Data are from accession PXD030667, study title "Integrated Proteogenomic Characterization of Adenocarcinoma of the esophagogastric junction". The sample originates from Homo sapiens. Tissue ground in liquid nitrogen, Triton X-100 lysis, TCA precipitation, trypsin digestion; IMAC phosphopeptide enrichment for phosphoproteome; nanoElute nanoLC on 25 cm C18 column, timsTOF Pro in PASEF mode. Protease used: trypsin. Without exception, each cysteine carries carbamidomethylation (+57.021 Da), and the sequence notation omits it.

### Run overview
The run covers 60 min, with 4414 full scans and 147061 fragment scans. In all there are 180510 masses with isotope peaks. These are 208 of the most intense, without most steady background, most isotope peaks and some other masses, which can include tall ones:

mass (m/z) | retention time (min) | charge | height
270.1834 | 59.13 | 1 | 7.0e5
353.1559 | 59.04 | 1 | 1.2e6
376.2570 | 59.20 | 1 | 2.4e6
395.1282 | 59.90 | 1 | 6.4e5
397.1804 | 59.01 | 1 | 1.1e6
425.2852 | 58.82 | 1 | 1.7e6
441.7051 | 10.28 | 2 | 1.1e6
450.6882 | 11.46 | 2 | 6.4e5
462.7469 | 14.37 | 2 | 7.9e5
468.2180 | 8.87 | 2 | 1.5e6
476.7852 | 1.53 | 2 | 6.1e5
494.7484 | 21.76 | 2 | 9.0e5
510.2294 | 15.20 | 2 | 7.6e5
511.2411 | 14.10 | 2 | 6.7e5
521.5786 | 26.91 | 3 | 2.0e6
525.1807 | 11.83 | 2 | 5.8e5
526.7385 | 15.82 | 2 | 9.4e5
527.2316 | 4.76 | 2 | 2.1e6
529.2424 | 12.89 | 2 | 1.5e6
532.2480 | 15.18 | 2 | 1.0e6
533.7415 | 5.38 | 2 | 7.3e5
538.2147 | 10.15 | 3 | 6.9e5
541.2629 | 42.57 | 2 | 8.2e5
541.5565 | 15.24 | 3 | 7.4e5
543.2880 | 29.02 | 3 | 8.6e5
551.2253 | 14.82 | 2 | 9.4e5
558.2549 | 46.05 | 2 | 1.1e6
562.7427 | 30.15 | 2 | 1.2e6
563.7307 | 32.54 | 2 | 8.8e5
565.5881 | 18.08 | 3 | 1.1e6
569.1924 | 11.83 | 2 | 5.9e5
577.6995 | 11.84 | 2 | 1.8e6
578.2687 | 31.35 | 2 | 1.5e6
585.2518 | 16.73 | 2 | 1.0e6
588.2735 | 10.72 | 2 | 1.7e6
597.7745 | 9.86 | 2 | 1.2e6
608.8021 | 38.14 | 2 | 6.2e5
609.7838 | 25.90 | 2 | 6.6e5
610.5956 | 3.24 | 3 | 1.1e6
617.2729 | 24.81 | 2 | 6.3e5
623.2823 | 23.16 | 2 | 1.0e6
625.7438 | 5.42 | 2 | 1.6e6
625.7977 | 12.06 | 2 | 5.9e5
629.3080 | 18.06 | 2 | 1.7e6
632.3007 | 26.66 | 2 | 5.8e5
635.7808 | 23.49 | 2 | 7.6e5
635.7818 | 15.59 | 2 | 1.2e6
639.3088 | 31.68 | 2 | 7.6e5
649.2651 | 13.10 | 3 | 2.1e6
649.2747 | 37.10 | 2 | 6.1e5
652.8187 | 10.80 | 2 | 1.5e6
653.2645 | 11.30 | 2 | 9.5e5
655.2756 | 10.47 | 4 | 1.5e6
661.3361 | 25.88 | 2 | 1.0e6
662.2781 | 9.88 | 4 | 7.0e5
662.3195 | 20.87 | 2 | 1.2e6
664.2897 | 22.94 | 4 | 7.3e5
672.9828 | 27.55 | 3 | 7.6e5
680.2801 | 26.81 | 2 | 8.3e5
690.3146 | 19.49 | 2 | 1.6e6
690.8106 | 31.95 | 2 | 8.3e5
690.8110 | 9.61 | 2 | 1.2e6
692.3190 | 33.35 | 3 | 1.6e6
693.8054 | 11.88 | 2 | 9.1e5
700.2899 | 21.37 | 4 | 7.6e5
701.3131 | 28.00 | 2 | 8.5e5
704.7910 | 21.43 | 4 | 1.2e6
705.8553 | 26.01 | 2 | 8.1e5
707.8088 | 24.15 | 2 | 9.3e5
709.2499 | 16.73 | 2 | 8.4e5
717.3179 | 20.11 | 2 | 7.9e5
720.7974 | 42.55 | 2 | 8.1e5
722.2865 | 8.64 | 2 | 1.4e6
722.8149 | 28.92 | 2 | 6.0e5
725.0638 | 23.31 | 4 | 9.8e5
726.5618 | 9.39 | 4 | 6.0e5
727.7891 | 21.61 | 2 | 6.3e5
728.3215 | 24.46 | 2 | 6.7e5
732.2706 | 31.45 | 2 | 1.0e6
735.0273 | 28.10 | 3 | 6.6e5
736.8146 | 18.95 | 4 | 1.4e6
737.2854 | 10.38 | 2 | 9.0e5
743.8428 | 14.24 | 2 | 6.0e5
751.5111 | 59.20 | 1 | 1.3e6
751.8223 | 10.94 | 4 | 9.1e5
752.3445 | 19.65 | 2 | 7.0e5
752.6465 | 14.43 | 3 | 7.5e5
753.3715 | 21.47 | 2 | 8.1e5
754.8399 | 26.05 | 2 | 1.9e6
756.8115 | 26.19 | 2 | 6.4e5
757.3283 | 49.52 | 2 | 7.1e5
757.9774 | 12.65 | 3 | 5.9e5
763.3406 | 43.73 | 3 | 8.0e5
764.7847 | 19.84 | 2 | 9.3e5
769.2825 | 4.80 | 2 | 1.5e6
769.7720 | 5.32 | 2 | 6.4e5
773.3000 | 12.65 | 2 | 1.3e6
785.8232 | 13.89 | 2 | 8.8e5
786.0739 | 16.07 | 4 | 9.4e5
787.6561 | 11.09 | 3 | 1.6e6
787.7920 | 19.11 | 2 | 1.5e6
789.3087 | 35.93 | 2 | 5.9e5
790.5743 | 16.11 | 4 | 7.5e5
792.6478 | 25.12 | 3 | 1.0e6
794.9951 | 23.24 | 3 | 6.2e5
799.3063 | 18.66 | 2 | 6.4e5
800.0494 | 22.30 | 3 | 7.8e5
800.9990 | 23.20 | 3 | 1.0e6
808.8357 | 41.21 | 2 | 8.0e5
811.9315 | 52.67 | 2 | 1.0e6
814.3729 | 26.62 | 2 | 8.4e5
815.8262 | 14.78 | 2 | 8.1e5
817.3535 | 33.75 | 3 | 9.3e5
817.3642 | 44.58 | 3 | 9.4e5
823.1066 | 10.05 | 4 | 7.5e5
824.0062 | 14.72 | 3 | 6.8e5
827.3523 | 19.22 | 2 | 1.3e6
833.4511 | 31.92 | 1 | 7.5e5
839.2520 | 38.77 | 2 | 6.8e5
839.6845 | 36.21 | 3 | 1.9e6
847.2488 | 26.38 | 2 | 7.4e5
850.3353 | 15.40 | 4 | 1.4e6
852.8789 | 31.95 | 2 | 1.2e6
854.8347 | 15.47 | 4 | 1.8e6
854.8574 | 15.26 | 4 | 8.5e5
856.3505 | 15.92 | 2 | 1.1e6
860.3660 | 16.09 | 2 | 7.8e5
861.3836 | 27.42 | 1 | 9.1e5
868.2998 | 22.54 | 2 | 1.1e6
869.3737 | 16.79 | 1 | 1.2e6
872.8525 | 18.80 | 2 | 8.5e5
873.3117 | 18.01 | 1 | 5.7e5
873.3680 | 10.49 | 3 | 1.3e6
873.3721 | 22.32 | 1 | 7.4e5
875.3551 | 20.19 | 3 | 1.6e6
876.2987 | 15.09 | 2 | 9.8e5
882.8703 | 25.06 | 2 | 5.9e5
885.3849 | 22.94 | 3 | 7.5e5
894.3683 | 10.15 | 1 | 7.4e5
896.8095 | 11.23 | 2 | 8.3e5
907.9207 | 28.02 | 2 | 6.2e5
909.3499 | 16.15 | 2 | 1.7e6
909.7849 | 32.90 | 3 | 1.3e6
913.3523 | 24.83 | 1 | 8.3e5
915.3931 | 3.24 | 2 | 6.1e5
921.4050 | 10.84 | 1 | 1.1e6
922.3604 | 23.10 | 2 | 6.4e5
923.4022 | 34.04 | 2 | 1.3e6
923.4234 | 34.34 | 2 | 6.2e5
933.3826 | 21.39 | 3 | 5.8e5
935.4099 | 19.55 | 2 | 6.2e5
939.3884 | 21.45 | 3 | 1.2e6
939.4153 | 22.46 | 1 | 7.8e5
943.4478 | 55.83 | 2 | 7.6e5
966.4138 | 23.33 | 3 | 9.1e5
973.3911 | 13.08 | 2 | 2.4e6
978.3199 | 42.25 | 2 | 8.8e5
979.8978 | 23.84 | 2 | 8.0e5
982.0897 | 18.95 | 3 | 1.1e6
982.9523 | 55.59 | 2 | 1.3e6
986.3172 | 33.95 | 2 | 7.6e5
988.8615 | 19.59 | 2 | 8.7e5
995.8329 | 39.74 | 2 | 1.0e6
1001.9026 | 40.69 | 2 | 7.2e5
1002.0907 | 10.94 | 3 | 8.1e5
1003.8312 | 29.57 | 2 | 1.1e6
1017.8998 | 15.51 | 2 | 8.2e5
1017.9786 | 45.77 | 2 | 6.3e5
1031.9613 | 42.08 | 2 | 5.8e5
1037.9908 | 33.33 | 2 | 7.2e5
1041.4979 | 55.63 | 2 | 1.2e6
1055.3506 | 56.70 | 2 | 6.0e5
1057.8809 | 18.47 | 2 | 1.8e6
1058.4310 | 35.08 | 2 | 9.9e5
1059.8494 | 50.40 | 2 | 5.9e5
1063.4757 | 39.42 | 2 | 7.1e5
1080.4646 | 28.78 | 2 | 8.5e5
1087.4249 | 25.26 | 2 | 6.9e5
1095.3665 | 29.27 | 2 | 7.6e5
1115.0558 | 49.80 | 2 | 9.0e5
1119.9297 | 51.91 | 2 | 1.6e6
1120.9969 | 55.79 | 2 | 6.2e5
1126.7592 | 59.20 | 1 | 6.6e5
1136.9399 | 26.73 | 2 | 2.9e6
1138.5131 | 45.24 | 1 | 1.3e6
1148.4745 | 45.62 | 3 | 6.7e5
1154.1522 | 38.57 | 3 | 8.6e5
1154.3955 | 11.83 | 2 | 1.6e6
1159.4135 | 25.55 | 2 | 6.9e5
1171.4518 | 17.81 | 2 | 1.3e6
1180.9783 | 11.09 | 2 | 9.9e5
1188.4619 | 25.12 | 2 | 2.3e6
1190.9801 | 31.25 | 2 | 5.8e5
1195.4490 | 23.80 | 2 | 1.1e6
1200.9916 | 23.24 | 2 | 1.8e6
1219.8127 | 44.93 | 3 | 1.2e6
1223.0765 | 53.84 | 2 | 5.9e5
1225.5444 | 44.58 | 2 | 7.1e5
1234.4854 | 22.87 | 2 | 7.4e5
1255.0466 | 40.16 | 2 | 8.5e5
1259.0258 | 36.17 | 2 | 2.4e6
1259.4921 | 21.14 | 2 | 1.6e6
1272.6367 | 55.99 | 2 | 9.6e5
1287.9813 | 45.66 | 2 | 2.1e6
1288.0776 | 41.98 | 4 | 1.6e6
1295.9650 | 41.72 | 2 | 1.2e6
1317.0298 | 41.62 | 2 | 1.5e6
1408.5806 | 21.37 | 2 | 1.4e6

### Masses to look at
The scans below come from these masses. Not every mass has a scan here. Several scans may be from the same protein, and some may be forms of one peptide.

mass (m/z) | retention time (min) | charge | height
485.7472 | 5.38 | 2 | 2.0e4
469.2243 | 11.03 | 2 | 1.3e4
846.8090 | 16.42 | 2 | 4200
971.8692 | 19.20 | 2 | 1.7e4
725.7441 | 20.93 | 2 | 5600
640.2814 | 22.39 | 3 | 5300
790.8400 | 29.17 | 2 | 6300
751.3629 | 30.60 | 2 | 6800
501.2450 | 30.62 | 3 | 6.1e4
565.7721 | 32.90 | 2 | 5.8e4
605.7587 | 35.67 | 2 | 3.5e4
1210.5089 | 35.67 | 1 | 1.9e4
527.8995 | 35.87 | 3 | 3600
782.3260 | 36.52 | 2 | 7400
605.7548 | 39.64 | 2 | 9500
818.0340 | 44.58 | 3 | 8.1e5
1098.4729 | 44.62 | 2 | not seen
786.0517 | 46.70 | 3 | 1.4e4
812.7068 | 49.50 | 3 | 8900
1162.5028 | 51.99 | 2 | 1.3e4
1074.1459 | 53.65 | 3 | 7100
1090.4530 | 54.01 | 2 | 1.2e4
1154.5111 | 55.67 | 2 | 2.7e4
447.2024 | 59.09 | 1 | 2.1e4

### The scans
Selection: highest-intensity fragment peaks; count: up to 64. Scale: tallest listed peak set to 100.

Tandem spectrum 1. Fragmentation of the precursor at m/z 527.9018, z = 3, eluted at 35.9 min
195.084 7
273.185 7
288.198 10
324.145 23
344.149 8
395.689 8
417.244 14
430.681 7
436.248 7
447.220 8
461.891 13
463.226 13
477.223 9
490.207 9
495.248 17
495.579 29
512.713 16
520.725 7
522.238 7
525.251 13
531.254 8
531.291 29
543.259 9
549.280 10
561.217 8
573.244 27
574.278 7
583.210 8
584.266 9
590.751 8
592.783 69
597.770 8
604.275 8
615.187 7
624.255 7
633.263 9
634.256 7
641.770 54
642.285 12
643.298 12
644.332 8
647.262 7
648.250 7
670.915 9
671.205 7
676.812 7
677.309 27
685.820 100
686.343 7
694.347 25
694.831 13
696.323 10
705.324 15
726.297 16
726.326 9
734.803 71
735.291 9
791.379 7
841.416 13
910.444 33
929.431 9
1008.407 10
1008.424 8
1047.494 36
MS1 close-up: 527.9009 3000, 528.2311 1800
Annotation: 288.198 is y2 | 417.244 is y3 | 531.291 is y4 | 694.347 is y5 | 841.416 is y6 | 1008.424 is y7 | 573.244 is y8++ | 641.770 is y9++ | 734.803 is y10++ | 490.207 is y10+++ | 574.278 is b4 | 677.309 is y5-NH3 | 910.444 is y7-H3PO4 | 1047.494 is y8-H3PO4 | 592.783 is y9-H3PO4++ | 633.263 is y9-NH3++ | 685.820 is y10-H3PO4++ | 726.297 is y10-NH3++ | 643.298 is b5-H3PO4 | 395.689 is b6-H3PO4++ | 477.223 is b7-H3PO4++ | 495.248 is precursor-H3PO4+++ | 522.238 is precursor-NH3+++ | 324.145 is int WH | 495.579 is precursor-H3PO4+++ M+1
Shortlist:
#1 IWHHS(ph)FYNELR [0.99]

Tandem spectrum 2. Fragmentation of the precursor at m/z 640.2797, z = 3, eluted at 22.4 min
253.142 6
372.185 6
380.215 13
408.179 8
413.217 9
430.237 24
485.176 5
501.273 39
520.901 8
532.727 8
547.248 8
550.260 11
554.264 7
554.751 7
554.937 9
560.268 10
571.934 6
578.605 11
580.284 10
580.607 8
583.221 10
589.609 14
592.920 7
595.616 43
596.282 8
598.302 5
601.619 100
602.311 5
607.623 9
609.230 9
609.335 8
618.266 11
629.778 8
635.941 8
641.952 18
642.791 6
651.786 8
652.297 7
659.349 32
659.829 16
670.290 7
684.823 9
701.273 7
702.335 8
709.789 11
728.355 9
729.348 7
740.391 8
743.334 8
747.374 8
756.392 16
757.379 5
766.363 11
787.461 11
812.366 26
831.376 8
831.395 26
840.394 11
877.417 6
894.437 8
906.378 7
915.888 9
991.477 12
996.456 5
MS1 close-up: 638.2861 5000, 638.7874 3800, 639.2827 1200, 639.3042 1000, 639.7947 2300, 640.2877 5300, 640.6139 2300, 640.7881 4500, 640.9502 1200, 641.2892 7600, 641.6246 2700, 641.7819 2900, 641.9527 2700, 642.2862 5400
Annotation: 430.237 is y4 | 501.273 is y5 | 602.311 is y6 | 659.349 is y7 | 756.392 is y8 | 618.266 is y13++ | 547.248 is b5 | 812.366 is b8 | 996.456 is b10 | 709.789 is b14++ | 413.217 is y4-NH3 | 906.378 is y9-NH3 | 702.335 is y15-H3PO4++ | 766.363 is y16-H3PO4++ | 915.888 is y18-NH3++ | 701.273 is b14-NH3++ | 607.623 is precursor-H3PO4+++
Shortlist:
#1 AAFQEHGAPSS(ph)PGTAPASR [0.85]
#2 AAFQEHGAPS(ph)SPGTAPASR [0.10]

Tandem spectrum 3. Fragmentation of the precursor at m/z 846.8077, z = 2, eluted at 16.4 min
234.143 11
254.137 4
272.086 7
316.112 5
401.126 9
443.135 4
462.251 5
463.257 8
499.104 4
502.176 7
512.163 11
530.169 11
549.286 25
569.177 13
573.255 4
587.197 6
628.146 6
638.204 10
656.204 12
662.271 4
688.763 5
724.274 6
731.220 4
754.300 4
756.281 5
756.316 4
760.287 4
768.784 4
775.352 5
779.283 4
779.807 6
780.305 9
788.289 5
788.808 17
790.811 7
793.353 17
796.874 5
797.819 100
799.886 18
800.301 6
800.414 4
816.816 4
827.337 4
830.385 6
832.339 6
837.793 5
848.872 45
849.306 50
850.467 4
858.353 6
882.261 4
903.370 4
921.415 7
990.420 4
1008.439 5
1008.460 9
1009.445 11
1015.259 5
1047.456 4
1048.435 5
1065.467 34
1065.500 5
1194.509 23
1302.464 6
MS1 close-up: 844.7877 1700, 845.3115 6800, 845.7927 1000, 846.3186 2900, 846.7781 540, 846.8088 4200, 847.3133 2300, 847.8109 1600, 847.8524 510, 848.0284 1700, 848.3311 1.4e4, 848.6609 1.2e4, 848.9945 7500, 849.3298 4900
Annotation: 234.143 is y2 | 462.251 is y4 | 549.286 is y5 | 793.353 is y7 | 921.415 is y8 | 1008.439 is y9 | 1065.467 is y10 | 1194.509 is y11 | 662.271 is y12++ | 499.104 is b4 | 628.146 is b5 | 775.352 is y7-H2O | 990.420 is y9-H2O | 1047.456 is y10-H2O | 1048.435 is y10-NH3 | 754.300 is y14-H3PO4++ | 272.086 is b3-H3PO4 | 401.126 is b4-H3PO4 | 530.169 is b5-H3PO4 | 587.197 is b6-H3PO4 | 882.261 is b8-H2O | 797.819 is precursor-H3PO4++ | 837.793 is precursor-H2O++ | 316.112 is int EEG
Shortlist:
#1 SS(ph)DEEGSQDESLDSK [0.70]
#2 S(ph)SDEEGSQDESLDSK [0.30]

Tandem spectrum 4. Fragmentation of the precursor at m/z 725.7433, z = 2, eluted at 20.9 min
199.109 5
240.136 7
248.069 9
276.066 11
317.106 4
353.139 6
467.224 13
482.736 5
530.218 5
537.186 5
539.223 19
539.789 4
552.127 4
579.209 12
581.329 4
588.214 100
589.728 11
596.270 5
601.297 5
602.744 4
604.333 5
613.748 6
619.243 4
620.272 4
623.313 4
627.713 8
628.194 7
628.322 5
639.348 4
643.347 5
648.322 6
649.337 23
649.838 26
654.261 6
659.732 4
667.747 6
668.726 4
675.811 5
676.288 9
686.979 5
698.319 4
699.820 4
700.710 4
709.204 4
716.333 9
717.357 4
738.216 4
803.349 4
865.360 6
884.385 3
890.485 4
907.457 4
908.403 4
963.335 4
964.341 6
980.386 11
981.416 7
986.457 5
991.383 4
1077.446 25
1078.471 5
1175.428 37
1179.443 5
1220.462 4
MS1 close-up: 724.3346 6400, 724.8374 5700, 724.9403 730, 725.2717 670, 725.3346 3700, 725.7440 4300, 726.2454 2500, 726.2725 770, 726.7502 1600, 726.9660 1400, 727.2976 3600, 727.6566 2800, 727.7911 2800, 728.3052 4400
Annotation: 467.224 is y3 | 596.270 is y4 | 963.335 is y7 | 1175.428 is y9 | 588.214 is y9++ | 276.066 is b2 | 865.360 is y7-H3PO4 | 980.386 is y8-H3PO4 | 1077.446 is y9-H3PO4 | 539.223 is y9-H3PO4++ | 579.209 is y9-H2O++ | 619.243 is y10-H3PO4++ | 628.194 is b6-H3PO4 | 248.069 is a2 | 709.204 is int PDS(ph)AEE
Shortlist:
#1 DCPDS(ph)AEEYER [0.99]

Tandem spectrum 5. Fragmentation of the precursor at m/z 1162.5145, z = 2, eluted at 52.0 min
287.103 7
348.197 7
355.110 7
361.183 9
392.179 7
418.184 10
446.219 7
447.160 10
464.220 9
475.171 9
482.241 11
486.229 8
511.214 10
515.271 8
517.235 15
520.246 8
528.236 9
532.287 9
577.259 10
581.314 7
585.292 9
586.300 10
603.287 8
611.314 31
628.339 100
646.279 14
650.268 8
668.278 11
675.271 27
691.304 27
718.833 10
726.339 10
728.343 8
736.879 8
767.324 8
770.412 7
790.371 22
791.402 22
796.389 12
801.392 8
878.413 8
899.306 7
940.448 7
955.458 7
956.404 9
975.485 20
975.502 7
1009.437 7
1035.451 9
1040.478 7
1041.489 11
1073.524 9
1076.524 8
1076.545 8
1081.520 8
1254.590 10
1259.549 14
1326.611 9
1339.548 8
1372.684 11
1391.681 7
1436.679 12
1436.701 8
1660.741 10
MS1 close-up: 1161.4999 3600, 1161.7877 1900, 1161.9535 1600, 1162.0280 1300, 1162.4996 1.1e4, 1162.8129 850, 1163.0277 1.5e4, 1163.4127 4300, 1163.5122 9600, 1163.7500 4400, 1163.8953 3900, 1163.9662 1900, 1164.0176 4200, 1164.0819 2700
Annotation: 361.183 is y3 | 628.339 is y6 | 791.402 is y7 | 392.179 is b3 | 577.259 is b5 | 691.304 is b6 | 790.371 is b7 | 611.314 is y6-NH3 | 975.485 is y9-CH4SO | 1436.679 is y14-H3PO4
Shortlist:
#1 DLYANNVLS(ph)GGTTM(ox)YPGIADR [0.85]

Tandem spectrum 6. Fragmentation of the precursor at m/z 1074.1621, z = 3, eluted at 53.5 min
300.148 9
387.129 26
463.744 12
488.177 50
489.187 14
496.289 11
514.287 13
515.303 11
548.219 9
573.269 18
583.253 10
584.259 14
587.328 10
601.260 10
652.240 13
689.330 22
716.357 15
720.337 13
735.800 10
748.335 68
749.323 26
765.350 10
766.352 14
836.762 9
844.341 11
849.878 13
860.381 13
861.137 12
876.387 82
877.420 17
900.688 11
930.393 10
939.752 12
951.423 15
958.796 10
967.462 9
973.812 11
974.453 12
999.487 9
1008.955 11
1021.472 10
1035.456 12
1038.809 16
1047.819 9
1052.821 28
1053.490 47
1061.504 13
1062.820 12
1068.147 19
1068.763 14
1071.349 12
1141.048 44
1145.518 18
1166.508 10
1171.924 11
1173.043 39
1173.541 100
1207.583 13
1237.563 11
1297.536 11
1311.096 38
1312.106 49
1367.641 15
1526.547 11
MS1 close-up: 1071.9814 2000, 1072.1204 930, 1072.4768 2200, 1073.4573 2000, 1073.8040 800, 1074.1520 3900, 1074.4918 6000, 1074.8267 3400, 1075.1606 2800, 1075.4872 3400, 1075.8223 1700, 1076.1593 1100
Annotation: 1173.043 is y21++ | 387.129 is b3 | 488.177 is b4 | 601.260 is b5 | 748.335 is b6 | 876.387 is b7 | 583.253 is b5-H2O | 1166.508 is b21-NH3++ | 573.269 is a5 | 720.337 is a6 | 1052.821 is precursor-CH4SO+++ | 1068.147 is precursor-H2O+++ | 716.357 is int PETLFQ | 1173.541 is y21++ M+1
Shortlist:
#1 CPETLFQPSFIGM(ox)ESAGIHETTYNSIM(ox)K [0.60]

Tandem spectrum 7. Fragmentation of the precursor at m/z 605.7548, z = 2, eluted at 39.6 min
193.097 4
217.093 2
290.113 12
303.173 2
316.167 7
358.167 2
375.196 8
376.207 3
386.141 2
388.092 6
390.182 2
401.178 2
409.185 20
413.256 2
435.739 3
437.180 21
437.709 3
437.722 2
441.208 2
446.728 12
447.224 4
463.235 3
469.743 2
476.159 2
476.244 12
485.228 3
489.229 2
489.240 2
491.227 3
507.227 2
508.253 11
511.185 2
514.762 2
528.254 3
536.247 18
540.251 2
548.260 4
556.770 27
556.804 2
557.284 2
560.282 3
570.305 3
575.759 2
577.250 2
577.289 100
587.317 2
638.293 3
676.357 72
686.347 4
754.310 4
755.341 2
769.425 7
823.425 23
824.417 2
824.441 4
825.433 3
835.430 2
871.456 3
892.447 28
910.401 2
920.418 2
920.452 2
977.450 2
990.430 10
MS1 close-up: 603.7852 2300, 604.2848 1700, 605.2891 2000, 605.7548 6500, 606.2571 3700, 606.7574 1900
Annotation: 375.196 is y3 | 476.244 is y4 | 577.289 is y5 | 676.357 is y6 | 823.425 is y7 | 990.430 is y8 | 577.250 is y9++ | 388.092 is b3 | 358.167 is y3-NH3 | 892.447 is y8-H3PO4 | 446.728 is y8-H3PO4++ | 528.254 is y9-H3PO4++ | 290.113 is b3-H3PO4 | 437.180 is b4-H3PO4 | 536.247 is b5-H3PO4 | 193.097 is a2 | 556.770 is precursor-H3PO4++
Shortlist:
#1 GYS(ph)FVTTAER [0.99]

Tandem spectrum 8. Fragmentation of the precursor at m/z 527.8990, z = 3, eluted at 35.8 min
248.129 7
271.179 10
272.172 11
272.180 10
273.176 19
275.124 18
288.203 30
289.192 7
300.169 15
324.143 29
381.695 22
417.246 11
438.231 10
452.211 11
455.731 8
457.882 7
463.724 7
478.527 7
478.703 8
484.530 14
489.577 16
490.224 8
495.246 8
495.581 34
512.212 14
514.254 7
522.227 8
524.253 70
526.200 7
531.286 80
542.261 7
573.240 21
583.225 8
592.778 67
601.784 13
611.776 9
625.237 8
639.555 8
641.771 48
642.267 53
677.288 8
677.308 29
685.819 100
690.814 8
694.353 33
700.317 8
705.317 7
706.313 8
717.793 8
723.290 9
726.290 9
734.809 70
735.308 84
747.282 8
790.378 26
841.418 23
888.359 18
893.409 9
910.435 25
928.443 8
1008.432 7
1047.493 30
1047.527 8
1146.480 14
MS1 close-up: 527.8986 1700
Same precursor as scan 1 and at about the same time. The peaks in common include that scan's y3, y4, y5, y6, y7, y8++, y9++ and y10++.
Annotation: 288.203 is y2 | 417.246 is y3 | 531.286 is y4 | 694.353 is y5 | 841.418 is y6 | 1008.432 is y7 | 573.240 is y8++ | 641.771 is y9++ | 734.809 is y10++ | 300.169 is b2 | 888.359 is b6 | 583.225 is b8++ | 271.179 is y2-NH3 | 514.254 is y4-NH3 | 910.435 is y7-H3PO4 | 455.731 is y7-H3PO4++ | 1047.493 is y8-H3PO4 | 524.253 is y8-H3PO4++ | 592.778 is y9-H3PO4++ | 685.819 is y10-H3PO4++ | 726.290 is y10-NH3++ | 790.378 is b6-H3PO4 | 272.172 is a2 | 495.246 is precursor-H3PO4+++ | 522.227 is precursor-NH3+++ | 275.124 is int HH | 324.143 is int WH | 642.267 is y9++ M+1 | 735.308 is y10++ M+1
Shortlist:
#1 IWHHS(ph)FYNELR [0.99]

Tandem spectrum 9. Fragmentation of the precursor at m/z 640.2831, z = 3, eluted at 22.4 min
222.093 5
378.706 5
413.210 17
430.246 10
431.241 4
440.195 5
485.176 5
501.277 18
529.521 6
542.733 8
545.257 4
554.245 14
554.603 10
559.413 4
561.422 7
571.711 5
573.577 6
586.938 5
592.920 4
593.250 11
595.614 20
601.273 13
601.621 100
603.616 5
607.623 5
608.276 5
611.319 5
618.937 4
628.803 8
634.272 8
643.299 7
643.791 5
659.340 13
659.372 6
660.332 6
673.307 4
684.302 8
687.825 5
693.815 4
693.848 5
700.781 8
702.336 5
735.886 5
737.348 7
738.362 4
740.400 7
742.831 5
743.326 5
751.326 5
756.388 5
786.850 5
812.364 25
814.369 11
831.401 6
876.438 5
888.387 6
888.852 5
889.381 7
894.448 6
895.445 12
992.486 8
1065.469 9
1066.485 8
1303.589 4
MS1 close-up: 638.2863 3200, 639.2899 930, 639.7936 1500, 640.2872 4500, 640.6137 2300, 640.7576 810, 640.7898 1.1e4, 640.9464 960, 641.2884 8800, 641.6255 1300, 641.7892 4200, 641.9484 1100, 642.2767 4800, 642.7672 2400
Same precursor as scan 2 and at about the same time. Shared peaks include scan 2's b8, y4, y5, y7 and y8.
Annotation: 430.246 is y4 | 501.277 is y5 | 659.340 is y7 | 756.388 is y8 | 378.706 is y8++ | 554.245 is y11++ | 751.326 is y15++ | 684.302 is b6 | 812.364 is b8 | 413.210 is y4-NH3 | 702.336 is y15-H3PO4++ | 1065.469 is b11-H3PO4 | 700.781 is b14-H2O++ | 607.623 is precursor-H3PO4+++ | 634.272 is precursor-H2O+++
Shortlist:
#1 AAFQEHGAPSS(ph)PGTAPASR [0.65]
#2 AAFQEHGAPS(ph)SPGTAPASR [0.25]

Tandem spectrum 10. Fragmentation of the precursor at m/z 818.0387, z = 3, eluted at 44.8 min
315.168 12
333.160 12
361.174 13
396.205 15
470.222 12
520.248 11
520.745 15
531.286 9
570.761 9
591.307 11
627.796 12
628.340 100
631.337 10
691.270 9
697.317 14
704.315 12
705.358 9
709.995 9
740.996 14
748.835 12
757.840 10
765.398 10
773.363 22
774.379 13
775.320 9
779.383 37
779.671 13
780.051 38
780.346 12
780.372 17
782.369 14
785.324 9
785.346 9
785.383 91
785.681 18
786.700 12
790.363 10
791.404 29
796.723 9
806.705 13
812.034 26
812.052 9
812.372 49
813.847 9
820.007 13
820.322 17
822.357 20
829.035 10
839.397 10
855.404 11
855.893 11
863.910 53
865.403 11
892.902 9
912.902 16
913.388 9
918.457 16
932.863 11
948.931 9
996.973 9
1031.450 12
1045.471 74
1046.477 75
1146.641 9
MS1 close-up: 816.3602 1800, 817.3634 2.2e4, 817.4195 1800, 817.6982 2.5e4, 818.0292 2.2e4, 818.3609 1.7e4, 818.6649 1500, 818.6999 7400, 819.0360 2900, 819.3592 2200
Relative to scan 5, this peptide measures about 128.08 Da heavier. The peaks in common include that scan's y6 and y7. Shifted by that mass: that scan's b7 to 918.457 (b8 here).
Annotation: 531.286 is y5 | 628.340 is y6 | 791.404 is y7 | 396.205 is y7++ | 520.248 is y9++ | 570.761 is y10++ | 627.796 is y12++ | 591.307 is b5 | 705.358 is b6 | 918.457 is b8 | 757.840 is b14++ | 912.902 is b16++ | 1046.477 is b19++ | 774.379 is y7-NH3 | 748.835 is b14-H2O++ | 782.369 is b15-H3PO4++ | 822.357 is b15-H2O++ | 863.910 is b16-H3PO4++ | 785.383 is precursor-H3PO4+++ | 812.034 is precursor-H2O+++ | 812.372 is precursor-NH3+++
Shortlist:
#1 KDLYANNVLS(ph)GGTTM(ox)YPGIADR [0.80]
#2 KDLYANNVLSGGT(ph)TM(ox)YPGIADR [0.15]

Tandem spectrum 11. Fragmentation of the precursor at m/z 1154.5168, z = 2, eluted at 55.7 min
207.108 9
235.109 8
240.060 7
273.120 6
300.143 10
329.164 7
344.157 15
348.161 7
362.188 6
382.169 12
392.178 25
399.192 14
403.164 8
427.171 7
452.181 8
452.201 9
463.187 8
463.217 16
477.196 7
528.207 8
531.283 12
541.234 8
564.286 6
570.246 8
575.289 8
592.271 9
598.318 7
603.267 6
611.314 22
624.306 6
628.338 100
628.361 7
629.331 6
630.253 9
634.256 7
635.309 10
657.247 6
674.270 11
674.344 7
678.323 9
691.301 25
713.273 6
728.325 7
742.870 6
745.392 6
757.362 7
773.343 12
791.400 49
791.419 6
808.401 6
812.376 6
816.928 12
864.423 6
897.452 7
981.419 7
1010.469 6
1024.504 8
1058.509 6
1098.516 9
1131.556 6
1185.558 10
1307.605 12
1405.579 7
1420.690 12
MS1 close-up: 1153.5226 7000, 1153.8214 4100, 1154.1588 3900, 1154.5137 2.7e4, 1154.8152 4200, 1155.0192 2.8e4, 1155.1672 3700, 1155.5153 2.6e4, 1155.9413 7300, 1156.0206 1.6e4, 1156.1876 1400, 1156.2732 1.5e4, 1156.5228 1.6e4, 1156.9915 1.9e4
Annotation: 531.283 is y5 | 628.338 is y6 | 791.400 is y7 | 1405.579 is y13 | 392.178 is b3 | 463.217 is b4 | 691.301 is b6 | 273.120 is y2-NH3 | 344.157 is y3-NH3 | 611.314 is y6-NH3 | 1307.605 is y13-H3PO4 | 1420.690 is y14-H3PO4 | 674.270 is b6-NH3 | 773.343 is b7-NH3 | 235.109 is int YA | 463.187 is int YANN
Shortlist:
#1 DLYANNVLS(ph)GGTTMYPGIADR [0.45]
#2 DLYANNVLSGGT(ph)TMYPGIADR [0.30]
#3 DLYANNVLSGGTT(ph)MYPGIADR [0.15]

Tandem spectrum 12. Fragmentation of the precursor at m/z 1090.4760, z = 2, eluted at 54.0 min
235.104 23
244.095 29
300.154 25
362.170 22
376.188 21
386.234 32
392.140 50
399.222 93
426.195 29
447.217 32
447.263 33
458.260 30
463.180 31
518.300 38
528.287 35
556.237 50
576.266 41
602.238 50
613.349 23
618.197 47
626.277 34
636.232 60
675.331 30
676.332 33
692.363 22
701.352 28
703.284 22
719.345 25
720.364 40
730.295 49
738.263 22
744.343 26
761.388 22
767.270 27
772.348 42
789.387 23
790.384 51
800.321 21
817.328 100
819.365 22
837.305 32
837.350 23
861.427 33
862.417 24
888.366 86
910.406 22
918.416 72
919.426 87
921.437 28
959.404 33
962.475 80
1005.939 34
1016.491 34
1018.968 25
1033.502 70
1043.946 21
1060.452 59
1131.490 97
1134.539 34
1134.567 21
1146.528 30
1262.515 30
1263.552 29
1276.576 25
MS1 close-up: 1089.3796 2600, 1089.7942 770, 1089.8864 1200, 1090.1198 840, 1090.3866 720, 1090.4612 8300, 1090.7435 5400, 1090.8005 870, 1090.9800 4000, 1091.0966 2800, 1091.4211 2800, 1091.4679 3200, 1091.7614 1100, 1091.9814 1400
Annotation: 556.237 is y4 | 730.295 is y6 | 817.328 is y7 | 888.366 is y8 | 959.404 is y9 | 1060.452 is y10 | 1131.490 is y11 | 1262.515 is y12 | 399.222 is b4 | 675.331 is b6 | 918.416 is b8 | 458.260 is y4-H3PO4 | 719.345 is y7-H3PO4 | 790.384 is y8-H3PO4 | 861.427 is y9-H3PO4 | 962.475 is y10-H3PO4 | 1033.502 is y11-H3PO4 | 528.287 is b5-H2O | 772.348 is b7-NH3 | 300.154 is int ALD | 376.188 is int LDF | 392.140 is int DFE
Shortlist:
#1 VALDFENEMATAASSSS(ph)LEK [0.95]

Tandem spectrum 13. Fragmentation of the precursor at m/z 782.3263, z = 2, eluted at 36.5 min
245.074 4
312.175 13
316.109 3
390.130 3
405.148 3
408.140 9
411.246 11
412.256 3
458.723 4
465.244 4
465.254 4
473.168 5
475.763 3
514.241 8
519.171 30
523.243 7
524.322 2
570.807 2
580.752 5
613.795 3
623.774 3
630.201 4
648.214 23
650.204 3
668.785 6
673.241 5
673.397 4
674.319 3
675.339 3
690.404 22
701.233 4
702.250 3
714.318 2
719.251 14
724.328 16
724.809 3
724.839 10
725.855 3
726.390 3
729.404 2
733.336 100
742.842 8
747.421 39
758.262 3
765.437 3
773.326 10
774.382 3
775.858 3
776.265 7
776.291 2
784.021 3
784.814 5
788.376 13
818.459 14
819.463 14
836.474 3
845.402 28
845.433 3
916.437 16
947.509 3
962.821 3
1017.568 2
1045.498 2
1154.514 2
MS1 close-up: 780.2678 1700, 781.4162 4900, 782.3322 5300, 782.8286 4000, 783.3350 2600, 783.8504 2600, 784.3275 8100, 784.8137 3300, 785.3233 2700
Annotation: 312.175 is y2 | 411.246 is y3 | 524.322 is y4 | 788.376 is y6 | 845.402 is y7 | 916.437 is y8 | 458.723 is y8++ | 523.243 is y9++ | 580.752 is y10++ | 519.171 is b4 | 648.214 is b5 | 719.251 is b6 | 776.265 is b7 | 690.404 is y6-H3PO4 | 747.421 is y7-H3PO4 | 818.459 is y8-H3PO4 | 947.509 is y9-H3PO4 | 514.241 is y9-H2O++ | 630.201 is b5-H2O | 701.233 is b6-H2O | 758.262 is b7-H2O | 733.336 is precursor-H3PO4++ | 773.326 is precursor-H2O++ | 245.074 is int DE | 390.130 is int EYD-H2O | 408.140 is int EYD
Shortlist:
#1 (pyro)-QEYDEAGPS(ph)IVHR [0.99]

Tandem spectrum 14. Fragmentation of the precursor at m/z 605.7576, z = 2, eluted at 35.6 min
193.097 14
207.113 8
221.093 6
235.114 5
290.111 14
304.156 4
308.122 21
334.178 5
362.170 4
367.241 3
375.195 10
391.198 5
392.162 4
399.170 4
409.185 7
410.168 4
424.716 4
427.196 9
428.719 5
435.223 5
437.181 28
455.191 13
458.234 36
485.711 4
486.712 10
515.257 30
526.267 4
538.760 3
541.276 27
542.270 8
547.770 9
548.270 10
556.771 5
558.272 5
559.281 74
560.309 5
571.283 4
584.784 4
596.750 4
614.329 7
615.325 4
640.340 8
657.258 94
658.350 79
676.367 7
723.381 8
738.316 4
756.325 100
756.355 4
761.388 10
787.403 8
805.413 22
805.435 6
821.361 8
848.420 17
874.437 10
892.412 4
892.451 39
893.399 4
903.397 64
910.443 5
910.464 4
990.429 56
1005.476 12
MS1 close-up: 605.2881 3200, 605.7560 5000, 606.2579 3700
Annotation: 304.156 is y2 | 375.195 is y3 | 657.258 is y5 | 756.325 is y6 | 903.397 is y7 | 990.429 is y8 | 221.093 is b2 | 308.122 is b3 | 455.191 is b4 | 458.234 is y4-H3PO4 | 559.281 is y5-H3PO4 | 658.350 is y6-H3PO4 | 738.316 is y6-H2O | 805.413 is y7-H3PO4 | 892.451 is y8-H3PO4 | 486.712 is y8-H2O++ | 290.111 is b3-H2O | 437.181 is b4-H2O | 193.097 is a2 | 427.196 is a4 | 556.771 is precursor-H3PO4++ | 596.750 is precursor-H2O++ | 334.178 is int SFV | 435.223 is int SFVT
Shortlist:
#1 GYSFVTT(ph)AER [0.98]

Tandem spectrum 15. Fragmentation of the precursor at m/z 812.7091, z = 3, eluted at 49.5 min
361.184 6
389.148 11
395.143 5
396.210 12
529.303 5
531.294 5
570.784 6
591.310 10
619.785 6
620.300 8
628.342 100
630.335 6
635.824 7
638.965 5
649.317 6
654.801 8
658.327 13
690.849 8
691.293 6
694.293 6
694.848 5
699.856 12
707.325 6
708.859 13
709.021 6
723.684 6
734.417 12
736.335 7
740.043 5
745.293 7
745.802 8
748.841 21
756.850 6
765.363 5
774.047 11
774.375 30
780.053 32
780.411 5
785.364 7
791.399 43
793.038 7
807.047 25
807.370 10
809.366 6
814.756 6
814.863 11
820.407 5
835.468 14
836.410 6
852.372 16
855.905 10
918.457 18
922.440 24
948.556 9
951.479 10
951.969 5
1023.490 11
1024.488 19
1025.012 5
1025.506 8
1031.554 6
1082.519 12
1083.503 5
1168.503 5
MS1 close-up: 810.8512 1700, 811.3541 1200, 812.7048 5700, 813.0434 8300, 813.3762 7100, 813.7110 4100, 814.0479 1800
Relative to scan 5, this peptide measures about 112.09 Da heavier. The peaks in common include that scan's y3, y6 and y7.
Annotation: 361.184 is y3 | 531.294 is y5 | 628.342 is y6 | 791.399 is y7 | 396.210 is y7++ | 922.440 is y8 | 1023.490 is y9 | 619.785 is y12++ | 809.366 is y15++ | 591.310 is b5 | 918.457 is b8 | 1031.554 is b9 | 707.325 is b13++ | 774.375 is y7-NH3 | 694.293 is y13-H2O++ | 658.327 is b13-H3PO4++ | 708.859 is b14-H3PO4++ | 748.841 is b14-H2O++ | 814.863 is b15-NH3++ | 855.905 is b16-H3PO4++ | 1025.012 is b20-H3PO4++ | 1082.519 is b21-H3PO4++ | 780.053 is precursor-H3PO4+++ | 807.047 is precursor-NH3+++ | 1025.506 is b20-H3PO4++ M+1
Shortlist:
#1 KDLYANNVLS(ph)GGTTMYPGIADR [0.80]
#2 KDLYANNVLSGGT(ph)TMYPGIADR [0.15]

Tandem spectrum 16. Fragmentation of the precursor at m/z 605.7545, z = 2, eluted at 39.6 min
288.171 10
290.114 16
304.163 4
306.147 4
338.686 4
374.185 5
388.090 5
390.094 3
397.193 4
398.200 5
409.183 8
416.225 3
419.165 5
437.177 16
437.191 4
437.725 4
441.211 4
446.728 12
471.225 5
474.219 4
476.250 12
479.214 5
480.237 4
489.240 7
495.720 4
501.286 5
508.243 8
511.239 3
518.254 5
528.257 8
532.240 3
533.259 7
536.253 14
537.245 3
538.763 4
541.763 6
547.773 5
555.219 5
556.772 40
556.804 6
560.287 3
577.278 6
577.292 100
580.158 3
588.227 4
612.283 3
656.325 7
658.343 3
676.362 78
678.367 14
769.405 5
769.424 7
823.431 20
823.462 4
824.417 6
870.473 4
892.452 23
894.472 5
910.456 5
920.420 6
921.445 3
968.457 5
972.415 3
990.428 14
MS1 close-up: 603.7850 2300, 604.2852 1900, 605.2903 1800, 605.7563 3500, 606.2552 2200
The same precursor as scan 7 and at about the same time. Shared peaks include that scan's b3, y4, y5, y6, y7 and y8.
Annotation: 304.163 is y2 | 476.250 is y4 | 577.292 is y5 | 676.362 is y6 | 338.686 is y6++ | 823.431 is y7 | 990.428 is y8 | 495.720 is y8++ | 388.090 is b3 | 658.343 is y6-H2O | 892.452 is y8-H3PO4 | 972.415 is y8-H2O | 446.728 is y8-H3PO4++ | 528.257 is y9-H3PO4++ | 290.114 is b3-H3PO4 | 437.177 is b4-H3PO4 | 536.253 is b5-H3PO4 | 556.772 is precursor-H3PO4++
Shortlist:
#1 GYS(ph)FVTTAER [0.99]

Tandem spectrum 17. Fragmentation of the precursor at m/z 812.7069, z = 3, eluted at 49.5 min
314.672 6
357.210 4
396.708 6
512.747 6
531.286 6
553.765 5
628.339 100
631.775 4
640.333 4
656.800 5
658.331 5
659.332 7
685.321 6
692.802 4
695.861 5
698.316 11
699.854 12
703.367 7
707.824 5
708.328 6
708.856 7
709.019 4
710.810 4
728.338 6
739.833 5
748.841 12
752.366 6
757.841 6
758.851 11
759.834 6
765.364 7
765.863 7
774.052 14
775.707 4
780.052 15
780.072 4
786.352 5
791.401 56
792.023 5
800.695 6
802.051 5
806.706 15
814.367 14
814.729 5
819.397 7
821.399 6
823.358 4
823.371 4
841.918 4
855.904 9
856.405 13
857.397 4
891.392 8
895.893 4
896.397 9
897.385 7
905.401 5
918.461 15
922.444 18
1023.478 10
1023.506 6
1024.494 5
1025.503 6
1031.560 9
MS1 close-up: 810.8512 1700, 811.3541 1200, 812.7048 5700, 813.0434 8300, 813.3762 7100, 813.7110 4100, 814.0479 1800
Annotation: 531.286 is y5 | 628.339 is y6 | 314.672 is y6++ | 791.401 is y7 | 922.444 is y8 | 1023.506 is y9 | 759.834 is y14++ | 357.210 is b3 | 819.397 is b7 | 918.461 is b8 | 1031.560 is b9 | 656.800 is b12++ | 757.841 is b14++ | 823.371 is b15++ | 905.401 is y8-NH3 | 553.765 is y10-H2O++ | 857.397 is y16-H2O++ | 658.331 is b13-H3PO4++ | 698.316 is b13-H2O++ | 708.856 is b14-H3PO4++ | 748.841 is b14-H2O++ | 814.367 is b15-H2O++ | 855.904 is b16-H3PO4++ | 895.893 is b16-H2O++ | 896.397 is b16-NH3++ | 780.052 is precursor-H3PO4+++ | 806.706 is precursor-H2O+++ | 856.405 is b16-H3PO4++ M+1
Shortlist:
#1 KDLYANNVLS(ph)GGTTMYPGIADR [0.80]
#2 KDLYANNVLSGGT(ph)TMYPGIADR [0.10]

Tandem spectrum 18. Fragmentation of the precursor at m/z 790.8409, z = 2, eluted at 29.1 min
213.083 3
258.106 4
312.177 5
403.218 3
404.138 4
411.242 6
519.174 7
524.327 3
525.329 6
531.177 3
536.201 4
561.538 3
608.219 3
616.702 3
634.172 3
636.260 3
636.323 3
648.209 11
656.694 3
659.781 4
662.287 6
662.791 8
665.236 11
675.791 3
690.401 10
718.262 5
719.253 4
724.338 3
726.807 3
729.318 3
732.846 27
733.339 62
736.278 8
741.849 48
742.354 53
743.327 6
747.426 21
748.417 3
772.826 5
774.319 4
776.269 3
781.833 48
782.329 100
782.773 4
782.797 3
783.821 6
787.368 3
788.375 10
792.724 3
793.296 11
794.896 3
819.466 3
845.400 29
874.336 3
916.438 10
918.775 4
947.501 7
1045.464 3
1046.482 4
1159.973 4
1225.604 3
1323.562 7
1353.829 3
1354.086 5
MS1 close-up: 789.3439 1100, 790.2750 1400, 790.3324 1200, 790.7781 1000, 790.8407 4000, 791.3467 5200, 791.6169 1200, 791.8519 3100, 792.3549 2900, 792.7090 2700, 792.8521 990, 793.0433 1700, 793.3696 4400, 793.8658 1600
Compared with scan 13, the neutral mass is about 17.03 Da heavier. Recurring here: that scan's y2, y3, y4, y6, y7 and y8. Moved by the same mass: that scan's b4 to 536.201, b5 to 665.236, b6 to 736.278, b7 to 793.296.
Annotation: 312.177 is y2 | 411.242 is y3 | 524.327 is y4 | 788.375 is y6 | 845.400 is y7 | 916.438 is y8 | 1045.464 is y9 | 1323.562 is y11 | 662.287 is y11++ | 726.807 is y12++ | 258.106 is b2 | 536.201 is b4 | 665.236 is b5 | 736.278 is b6 | 793.296 is b7 | 690.401 is y6-H3PO4 | 747.426 is y7-H3PO4 | 947.501 is y9-H3PO4 | 1225.604 is y11-H3PO4 | 404.138 is b3-NH3 | 519.174 is b4-NH3 | 648.209 is b5-NH3 | 718.262 is b6-H2O | 719.253 is b6-NH3 | 776.269 is b7-NH3 | 741.849 is precursor-H3PO4++ | 781.833 is precursor-H2O++ | 782.329 is precursor-NH3++ | 662.791 is y11++ M+1 | 742.354 is precursor-H3PO4++ M+1
Shortlist:
#1 QEYDEAGPS(ph)IVHR [0.99]

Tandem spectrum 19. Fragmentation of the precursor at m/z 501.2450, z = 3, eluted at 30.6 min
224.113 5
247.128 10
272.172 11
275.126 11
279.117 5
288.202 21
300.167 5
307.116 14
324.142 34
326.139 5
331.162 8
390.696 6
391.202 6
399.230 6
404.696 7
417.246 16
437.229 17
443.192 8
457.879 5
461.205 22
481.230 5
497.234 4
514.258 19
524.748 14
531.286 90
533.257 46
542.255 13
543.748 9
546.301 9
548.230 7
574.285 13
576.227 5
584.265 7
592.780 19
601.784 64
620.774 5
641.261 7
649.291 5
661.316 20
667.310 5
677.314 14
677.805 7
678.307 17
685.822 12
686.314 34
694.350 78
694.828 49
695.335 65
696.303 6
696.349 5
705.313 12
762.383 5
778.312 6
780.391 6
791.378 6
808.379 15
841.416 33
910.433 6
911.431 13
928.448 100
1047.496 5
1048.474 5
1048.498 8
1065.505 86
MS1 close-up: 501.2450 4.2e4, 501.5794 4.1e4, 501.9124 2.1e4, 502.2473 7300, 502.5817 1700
Relative to scan 8, this peptide measures about 79.96 Da lighter. Shared peaks include scan 8's b2, y2, y3, y4, y5 and y6. Shifted by that mass, divided by the ion's charge: scan 8's b6 to 808.379, y8++ to 533.257, y9++ to 601.784, y10++ to 694.828.
Annotation: 288.202 is y2 | 417.246 is y3 | 531.286 is y4 | 694.350 is y5 | 841.416 is y6 | 928.448 is y7 | 1065.505 is y8 | 533.257 is y8++ | 601.784 is y9++ | 694.828 is y10++ | 300.167 is b2 | 437.229 is b3 | 574.285 is b4 | 661.316 is b5 | 331.162 is b5++ | 808.379 is b6 | 404.696 is b6++ | 399.230 is y3-H2O | 514.258 is y4-NH3 | 910.433 is y7-H2O | 1047.496 is y8-H2O | 1048.474 is y8-NH3 | 524.748 is y8-NH3++ | 592.780 is y9-H2O++ | 685.822 is y10-H2O++ | 686.314 is y10-NH3++ | 272.172 is a2 | 780.391 is a6 | 247.128 is int HH-CO | 275.126 is int HH | 324.142 is int WH | 461.205 is int WHH | 548.230 is int WHHS | 695.335 is y10++ M+1
Shortlist:
#1 IWHHSFYNELR [0.99]

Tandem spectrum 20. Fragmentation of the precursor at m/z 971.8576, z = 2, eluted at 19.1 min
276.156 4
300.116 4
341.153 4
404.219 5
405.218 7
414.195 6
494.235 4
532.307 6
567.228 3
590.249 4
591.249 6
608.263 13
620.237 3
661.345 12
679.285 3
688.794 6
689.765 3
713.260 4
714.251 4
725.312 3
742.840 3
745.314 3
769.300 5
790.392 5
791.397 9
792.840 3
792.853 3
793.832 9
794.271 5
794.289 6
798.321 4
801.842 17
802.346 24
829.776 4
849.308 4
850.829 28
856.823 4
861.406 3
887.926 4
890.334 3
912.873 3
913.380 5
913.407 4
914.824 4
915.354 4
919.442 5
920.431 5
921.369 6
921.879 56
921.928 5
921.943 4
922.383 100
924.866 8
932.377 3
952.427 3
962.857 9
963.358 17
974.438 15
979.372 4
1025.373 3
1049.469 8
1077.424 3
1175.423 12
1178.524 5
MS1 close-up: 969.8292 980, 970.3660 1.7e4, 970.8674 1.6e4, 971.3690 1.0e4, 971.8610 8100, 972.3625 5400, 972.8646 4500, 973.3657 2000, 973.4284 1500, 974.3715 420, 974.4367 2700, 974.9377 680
Annotation: 725.312 is y5 | 963.358 is y7 | 1175.423 is y9 | 890.334 is y14++ | 608.263 is b5 | 590.249 is b5-H2O | 591.249 is b5-NH3 | 689.765 is b12-H3PO4++ | 962.857 is precursor-H2O++
Shortlist:
#1 YSNKDCPDS(ph)AEEYER [0.90]

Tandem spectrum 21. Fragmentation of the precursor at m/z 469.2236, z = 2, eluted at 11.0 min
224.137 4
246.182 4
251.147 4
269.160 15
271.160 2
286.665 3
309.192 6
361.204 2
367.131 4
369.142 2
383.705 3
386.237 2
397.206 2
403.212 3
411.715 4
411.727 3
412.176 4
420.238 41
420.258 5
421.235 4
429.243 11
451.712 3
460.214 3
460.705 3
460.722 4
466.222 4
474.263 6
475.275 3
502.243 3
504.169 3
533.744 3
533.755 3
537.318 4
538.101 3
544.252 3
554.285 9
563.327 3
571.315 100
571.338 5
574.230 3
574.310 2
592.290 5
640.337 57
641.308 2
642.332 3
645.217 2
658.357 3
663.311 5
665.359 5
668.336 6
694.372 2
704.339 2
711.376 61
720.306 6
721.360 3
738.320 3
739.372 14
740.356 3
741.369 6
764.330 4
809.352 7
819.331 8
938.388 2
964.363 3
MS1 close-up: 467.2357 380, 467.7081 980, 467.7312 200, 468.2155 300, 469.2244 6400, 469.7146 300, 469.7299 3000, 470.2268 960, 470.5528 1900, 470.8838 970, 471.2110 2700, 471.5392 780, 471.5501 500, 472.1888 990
Annotation: 474.263 is y4 | 571.315 is y5 | 738.320 is y6 | 809.352 is y7 | 367.131 is b3 | 554.285 is y5-NH3 | 640.337 is y6-H3PO4 | 720.306 is y6-H2O | 711.376 is y7-H3PO4 | 269.160 is b3-H3PO4 | 665.359 is b7-H3PO4 | 420.238 is precursor-H3PO4++ | 460.214 is precursor-H2O++ | 460.722 is precursor-NH3++ | 397.206 is int PGLE
Shortlist:
#1 KAS(ph)PGLER [0.99]

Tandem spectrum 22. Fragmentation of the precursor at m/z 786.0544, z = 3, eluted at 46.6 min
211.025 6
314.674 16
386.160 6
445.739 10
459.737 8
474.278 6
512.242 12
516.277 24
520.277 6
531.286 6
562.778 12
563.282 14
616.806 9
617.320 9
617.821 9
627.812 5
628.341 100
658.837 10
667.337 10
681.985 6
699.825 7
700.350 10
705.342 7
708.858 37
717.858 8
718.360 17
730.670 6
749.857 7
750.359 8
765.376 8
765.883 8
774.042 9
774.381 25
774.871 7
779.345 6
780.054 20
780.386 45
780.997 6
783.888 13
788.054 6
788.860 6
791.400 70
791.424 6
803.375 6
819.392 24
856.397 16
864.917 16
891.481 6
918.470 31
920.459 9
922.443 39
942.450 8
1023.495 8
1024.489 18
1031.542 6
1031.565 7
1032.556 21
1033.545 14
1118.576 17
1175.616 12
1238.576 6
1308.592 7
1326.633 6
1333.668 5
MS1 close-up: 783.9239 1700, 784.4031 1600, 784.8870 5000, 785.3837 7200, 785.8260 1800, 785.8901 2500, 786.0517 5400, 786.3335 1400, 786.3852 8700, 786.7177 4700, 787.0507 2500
Annotation: 531.286 is y5 | 628.341 is y6 | 314.674 is y6++ | 791.400 is y7 | 922.443 is y8 | 1023.495 is y9 | 512.242 is y9++ | 562.778 is y10++ | 1238.576 is y12 | 520.277 is b4 | 819.392 is b7 | 918.470 is b8 | 459.737 is b8++ | 1031.542 is b9 | 516.277 is b9++ | 1118.576 is b10 | 1175.616 is b11 | 616.806 is b12++ | 1333.668 is b13 | 667.337 is b13++ | 717.858 is b14++ | 864.917 is b16++ | 774.381 is y7-NH3 | 1308.592 is y13-NH3 | 658.837 is b13-NH3++ | 708.858 is b14-H2O++ | 774.871 is b15-NH3++ | 856.397 is b16-NH3++ | 780.054 is precursor-H2O+++ | 780.386 is precursor-NH3+++ | 563.282 is y10++ M+1
Shortlist:
#1 KDLYANNVLSGGTTMYPGIADR [0.99]

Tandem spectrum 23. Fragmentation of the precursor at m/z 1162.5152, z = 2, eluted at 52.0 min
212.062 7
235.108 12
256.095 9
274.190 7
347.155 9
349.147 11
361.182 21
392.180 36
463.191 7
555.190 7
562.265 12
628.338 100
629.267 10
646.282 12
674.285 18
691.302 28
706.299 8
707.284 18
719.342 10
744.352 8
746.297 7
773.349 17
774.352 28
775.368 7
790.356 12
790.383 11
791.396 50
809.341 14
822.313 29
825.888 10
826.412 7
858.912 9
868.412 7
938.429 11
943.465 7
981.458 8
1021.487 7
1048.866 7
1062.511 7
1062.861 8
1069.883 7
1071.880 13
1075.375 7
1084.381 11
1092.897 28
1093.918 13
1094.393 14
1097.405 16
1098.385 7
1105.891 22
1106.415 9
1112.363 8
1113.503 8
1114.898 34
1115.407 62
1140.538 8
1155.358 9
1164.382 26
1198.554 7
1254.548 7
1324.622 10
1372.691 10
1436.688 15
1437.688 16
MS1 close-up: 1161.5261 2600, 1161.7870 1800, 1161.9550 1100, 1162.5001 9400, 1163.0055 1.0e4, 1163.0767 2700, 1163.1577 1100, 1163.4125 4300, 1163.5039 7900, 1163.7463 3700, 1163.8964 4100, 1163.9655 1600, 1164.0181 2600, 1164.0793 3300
Same precursor as scan 5 and at about the same time. Recurring here: scan 5's b3, b6, b7, y3, y6 and y7.
Annotation: 361.182 is y3 | 628.338 is y6 | 791.396 is y7 | 938.429 is y8 | 1140.538 is y10 | 392.180 is b3 | 691.302 is b6 | 790.383 is b7 | 1021.487 is y9-H2O | 562.265 is y10-NH3++ | 1436.688 is y14-H3PO4 | 674.285 is b6-NH3 | 773.349 is b7-NH3 | 349.147 is int YAN | 463.191 is int YANN | 1437.688 is y14-H3PO4 M+1
Shortlist:
#1 DLYANNVLS(ph)GGTTM(ox)YPGIADR [0.80]
#2 DLYANNVLSGGTT(ph)M(ox)YPGIADR [0.05]

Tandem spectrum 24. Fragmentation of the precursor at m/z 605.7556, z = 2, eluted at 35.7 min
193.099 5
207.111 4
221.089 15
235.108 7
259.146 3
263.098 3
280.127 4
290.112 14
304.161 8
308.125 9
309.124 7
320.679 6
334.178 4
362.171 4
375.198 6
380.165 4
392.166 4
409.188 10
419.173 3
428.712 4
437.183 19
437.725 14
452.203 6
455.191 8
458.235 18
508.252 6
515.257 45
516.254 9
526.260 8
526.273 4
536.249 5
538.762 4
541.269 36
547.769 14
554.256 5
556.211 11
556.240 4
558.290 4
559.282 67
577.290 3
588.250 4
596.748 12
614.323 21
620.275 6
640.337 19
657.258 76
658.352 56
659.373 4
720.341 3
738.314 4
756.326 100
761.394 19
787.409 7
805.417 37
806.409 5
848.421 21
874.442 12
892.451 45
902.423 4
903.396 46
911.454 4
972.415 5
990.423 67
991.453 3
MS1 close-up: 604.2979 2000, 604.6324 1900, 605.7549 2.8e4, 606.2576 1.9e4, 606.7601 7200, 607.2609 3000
The same precursor as scan 14 and at about the same time. The peaks in common include that scan's b3, b4, y2, y3, y5, y6, y7 and y8.
Annotation: 304.161 is y2 | 375.198 is y3 | 556.211 is y4 | 657.258 is y5 | 756.326 is y6 | 903.396 is y7 | 452.203 is y7++ | 990.423 is y8 | 221.089 is b2 | 308.125 is b3 | 455.191 is b4 | 554.256 is b5 | 458.235 is y4-H3PO4 | 559.282 is y5-H3PO4 | 658.352 is y6-H3PO4 | 738.314 is y6-H2O | 805.417 is y7-H3PO4 | 892.451 is y8-H3PO4 | 972.415 is y8-H2O | 290.112 is b3-H2O | 437.183 is b4-H2O | 536.249 is b5-H2O | 193.099 is a2 | 280.127 is a3 | 596.748 is precursor-H2O++ | 207.111 is int SF-CO | 235.108 is int SF | 334.178 is int SFV
Shortlist:
#1 GYSFVTT(ph)AER [0.99]

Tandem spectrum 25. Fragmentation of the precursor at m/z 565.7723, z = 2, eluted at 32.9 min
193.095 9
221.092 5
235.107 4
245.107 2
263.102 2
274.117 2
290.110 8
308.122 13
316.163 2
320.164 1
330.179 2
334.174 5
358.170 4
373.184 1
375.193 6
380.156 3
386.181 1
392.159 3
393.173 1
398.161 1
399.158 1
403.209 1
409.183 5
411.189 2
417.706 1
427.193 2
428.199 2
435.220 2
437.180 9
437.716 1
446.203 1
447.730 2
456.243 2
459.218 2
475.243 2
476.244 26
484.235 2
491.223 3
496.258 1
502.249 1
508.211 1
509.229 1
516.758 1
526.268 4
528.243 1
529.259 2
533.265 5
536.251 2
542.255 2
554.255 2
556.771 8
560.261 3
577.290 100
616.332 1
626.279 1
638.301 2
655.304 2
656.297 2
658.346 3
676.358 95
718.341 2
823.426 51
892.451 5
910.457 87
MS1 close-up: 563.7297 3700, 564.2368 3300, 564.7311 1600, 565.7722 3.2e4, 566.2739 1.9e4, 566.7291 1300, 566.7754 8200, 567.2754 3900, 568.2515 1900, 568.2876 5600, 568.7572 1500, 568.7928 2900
Relative to scan 16, the neutral mass is about 79.96 Da lighter. Shared peaks include scan 16's y4, y5, y6 and y7. Shifted by that mass: scan 16's b3 to 308.122, y8 to 910.457.
Annotation: 375.193 is y3 | 476.244 is y4 | 577.290 is y5 | 676.358 is y6 | 823.426 is y7 | 910.457 is y8 | 221.092 is b2 | 308.122 is b3 | 554.255 is b5 | 655.304 is b6 | 358.170 is y3-NH3 | 459.218 is y4-NH3 | 560.261 is y5-NH3 | 658.346 is y6-H2O | 403.209 is y7-H2O++ | 892.451 is y8-H2O | 290.110 is b3-H2O | 437.180 is b4-H2O | 536.251 is b5-H2O | 193.095 is a2 | 556.771 is precursor-H2O++ | 235.107 is int SF | 316.163 is int SFV-H2O | 334.174 is int SFV | 435.220 is int SFVT
Shortlist:
#1 GYSFVTTAER [0.99]

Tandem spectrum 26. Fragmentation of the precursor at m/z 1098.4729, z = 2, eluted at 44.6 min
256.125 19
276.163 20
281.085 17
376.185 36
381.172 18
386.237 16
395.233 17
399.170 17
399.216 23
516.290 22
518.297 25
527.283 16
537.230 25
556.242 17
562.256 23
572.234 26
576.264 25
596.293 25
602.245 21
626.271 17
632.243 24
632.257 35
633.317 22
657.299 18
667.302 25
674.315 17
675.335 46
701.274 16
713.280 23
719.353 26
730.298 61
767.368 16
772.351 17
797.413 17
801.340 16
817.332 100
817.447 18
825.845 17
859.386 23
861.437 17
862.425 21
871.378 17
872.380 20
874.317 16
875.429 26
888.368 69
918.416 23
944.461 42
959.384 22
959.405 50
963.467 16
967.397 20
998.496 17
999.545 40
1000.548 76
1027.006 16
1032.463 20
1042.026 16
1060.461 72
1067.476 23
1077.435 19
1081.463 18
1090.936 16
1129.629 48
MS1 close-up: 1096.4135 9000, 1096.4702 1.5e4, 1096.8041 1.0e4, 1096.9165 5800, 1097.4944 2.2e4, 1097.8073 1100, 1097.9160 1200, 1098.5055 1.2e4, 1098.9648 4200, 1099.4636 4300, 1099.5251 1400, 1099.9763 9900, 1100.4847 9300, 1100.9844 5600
Against scan 12, this peptide measures about 15.99 Da heavier. Recurring here: that scan's b6, b8, y4, y6, y7, y8, y9 and y10.
Annotation: 556.242 is y4 | 730.298 is y6 | 817.332 is y7 | 888.368 is y8 | 959.405 is y9 | 1060.461 is y10 | 825.845 is y15++ | 399.216 is b4 | 675.335 is b6 | 918.416 is b8 | 713.280 is y6-NH3 | 719.353 is y7-H3PO4 | 861.437 is y9-H3PO4 | 772.351 is b7-NH3 | 376.185 is int LDF
Shortlist:
#1 VALDFENEM(ox)ATAASSSS(ph)LEK [0.85]
#2 VALDFENEM(ox)ATAASSS(ph)SLEK [0.15]

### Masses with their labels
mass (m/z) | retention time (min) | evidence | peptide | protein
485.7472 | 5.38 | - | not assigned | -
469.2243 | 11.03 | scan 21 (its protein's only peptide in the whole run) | KAS(ph)PGLER | PITPNM2 (rests on one peptide)
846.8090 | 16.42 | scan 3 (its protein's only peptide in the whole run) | SS(ph)DEEGSQDESLDSK (site uncertain) | SEL1L (rests on one peptide)
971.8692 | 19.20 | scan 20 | YSNKDCPDS(ph)AEEYER | CYFIP1
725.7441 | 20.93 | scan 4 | DCPDS(ph)AEEYER | CYFIP1
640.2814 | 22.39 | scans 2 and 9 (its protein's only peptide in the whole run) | AAFQEHGAPSS(ph)PGTAPASR (site uncertain) | PITPNM2 (rests on one peptide)
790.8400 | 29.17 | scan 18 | QEYDEAGPS(ph)IVHR | ACTA2 (or a close relative)
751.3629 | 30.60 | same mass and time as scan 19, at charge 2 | IWHHSFYNELR | ACTA2 (or a close relative)
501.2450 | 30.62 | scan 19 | IWHHSFYNELR | ACTA2 (or a close relative)
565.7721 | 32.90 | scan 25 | GYSFVTTAER | ACTA2 (or a close relative)
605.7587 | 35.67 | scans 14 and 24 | GYSFVTT(ph)AER | ACTA2 (or a close relative)
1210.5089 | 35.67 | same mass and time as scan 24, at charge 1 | GYSFVTT(ph)AER | ACTA2 (or a close relative)
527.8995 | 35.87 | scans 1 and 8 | IWHHS(ph)FYNELR | ACTA2 (or a close relative)
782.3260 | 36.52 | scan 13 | (pyro)-QEYDEAGPS(ph)IVHR | ACTA2 (or a close relative)
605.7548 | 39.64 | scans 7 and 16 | GYS(ph)FVTTAER | ACTA2 (or a close relative)
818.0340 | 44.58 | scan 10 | KDLYANNVLS(ph)GGTTM(ox)YPGIADR (site uncertain) | ACTA2 (or a close relative)
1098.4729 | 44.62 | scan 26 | VALDFENEM(ox)ATAASSSS(ph)LEK (site uncertain) | ACTA2 (or a close relative)
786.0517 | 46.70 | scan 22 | KDLYANNVLSGGTTMYPGIADR | ACTA2 (or a close relative)
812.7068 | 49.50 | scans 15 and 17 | KDLYANNVLS(ph)GGTTMYPGIADR (site uncertain) | ACTA2 (or a close relative)
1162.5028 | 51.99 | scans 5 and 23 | DLYANNVLS(ph)GGTTM(ox)YPGIADR | ACTA2 (or a close relative)
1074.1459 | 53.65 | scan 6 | CPETLFQPSFIGM(ox)ESAGIHETTYNSIM(ox)K (uncertain) | ACTA2 (or a close relative), if the peptide is right
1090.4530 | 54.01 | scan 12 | VALDFENEMATAASSSS(ph)LEK | ACTA2 (or a close relative)
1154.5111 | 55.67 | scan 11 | DLYANNVLS(ph)GGTTMYPGIADR (site uncertain) | ACTA2 (or a close relative)
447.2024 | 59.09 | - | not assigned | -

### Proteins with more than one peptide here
- Scans 1, 5, 7, 8, 10, 11, 12, 13, 14, 15, 16, 17, 18, 19, 22, 23, 24, 25 and 26: 6 peptides of Actin, aortic smooth muscle (ACTA2, P62736). These scans cover residues 87-97, 199-208, 221-240, 293-314 and 362-374 of its 377 residues. Each could also come from a close relative. Scan 6 may belong here too.
- Scans 2, 9 and 21: 2 peptides of Membrane-associated phosphatidylinositol transfer protein 2 (PITPNM2, Q9BZ72). These scans cover residues 810-828 and 892-899 of its 1349 residues.
- Scans 4 and 20: 2 peptides of Cytoplasmic FMR1-interacting protein 1 (CYFIP1, Q7L576). These scans cover residues 423-437 of its 1253 residues.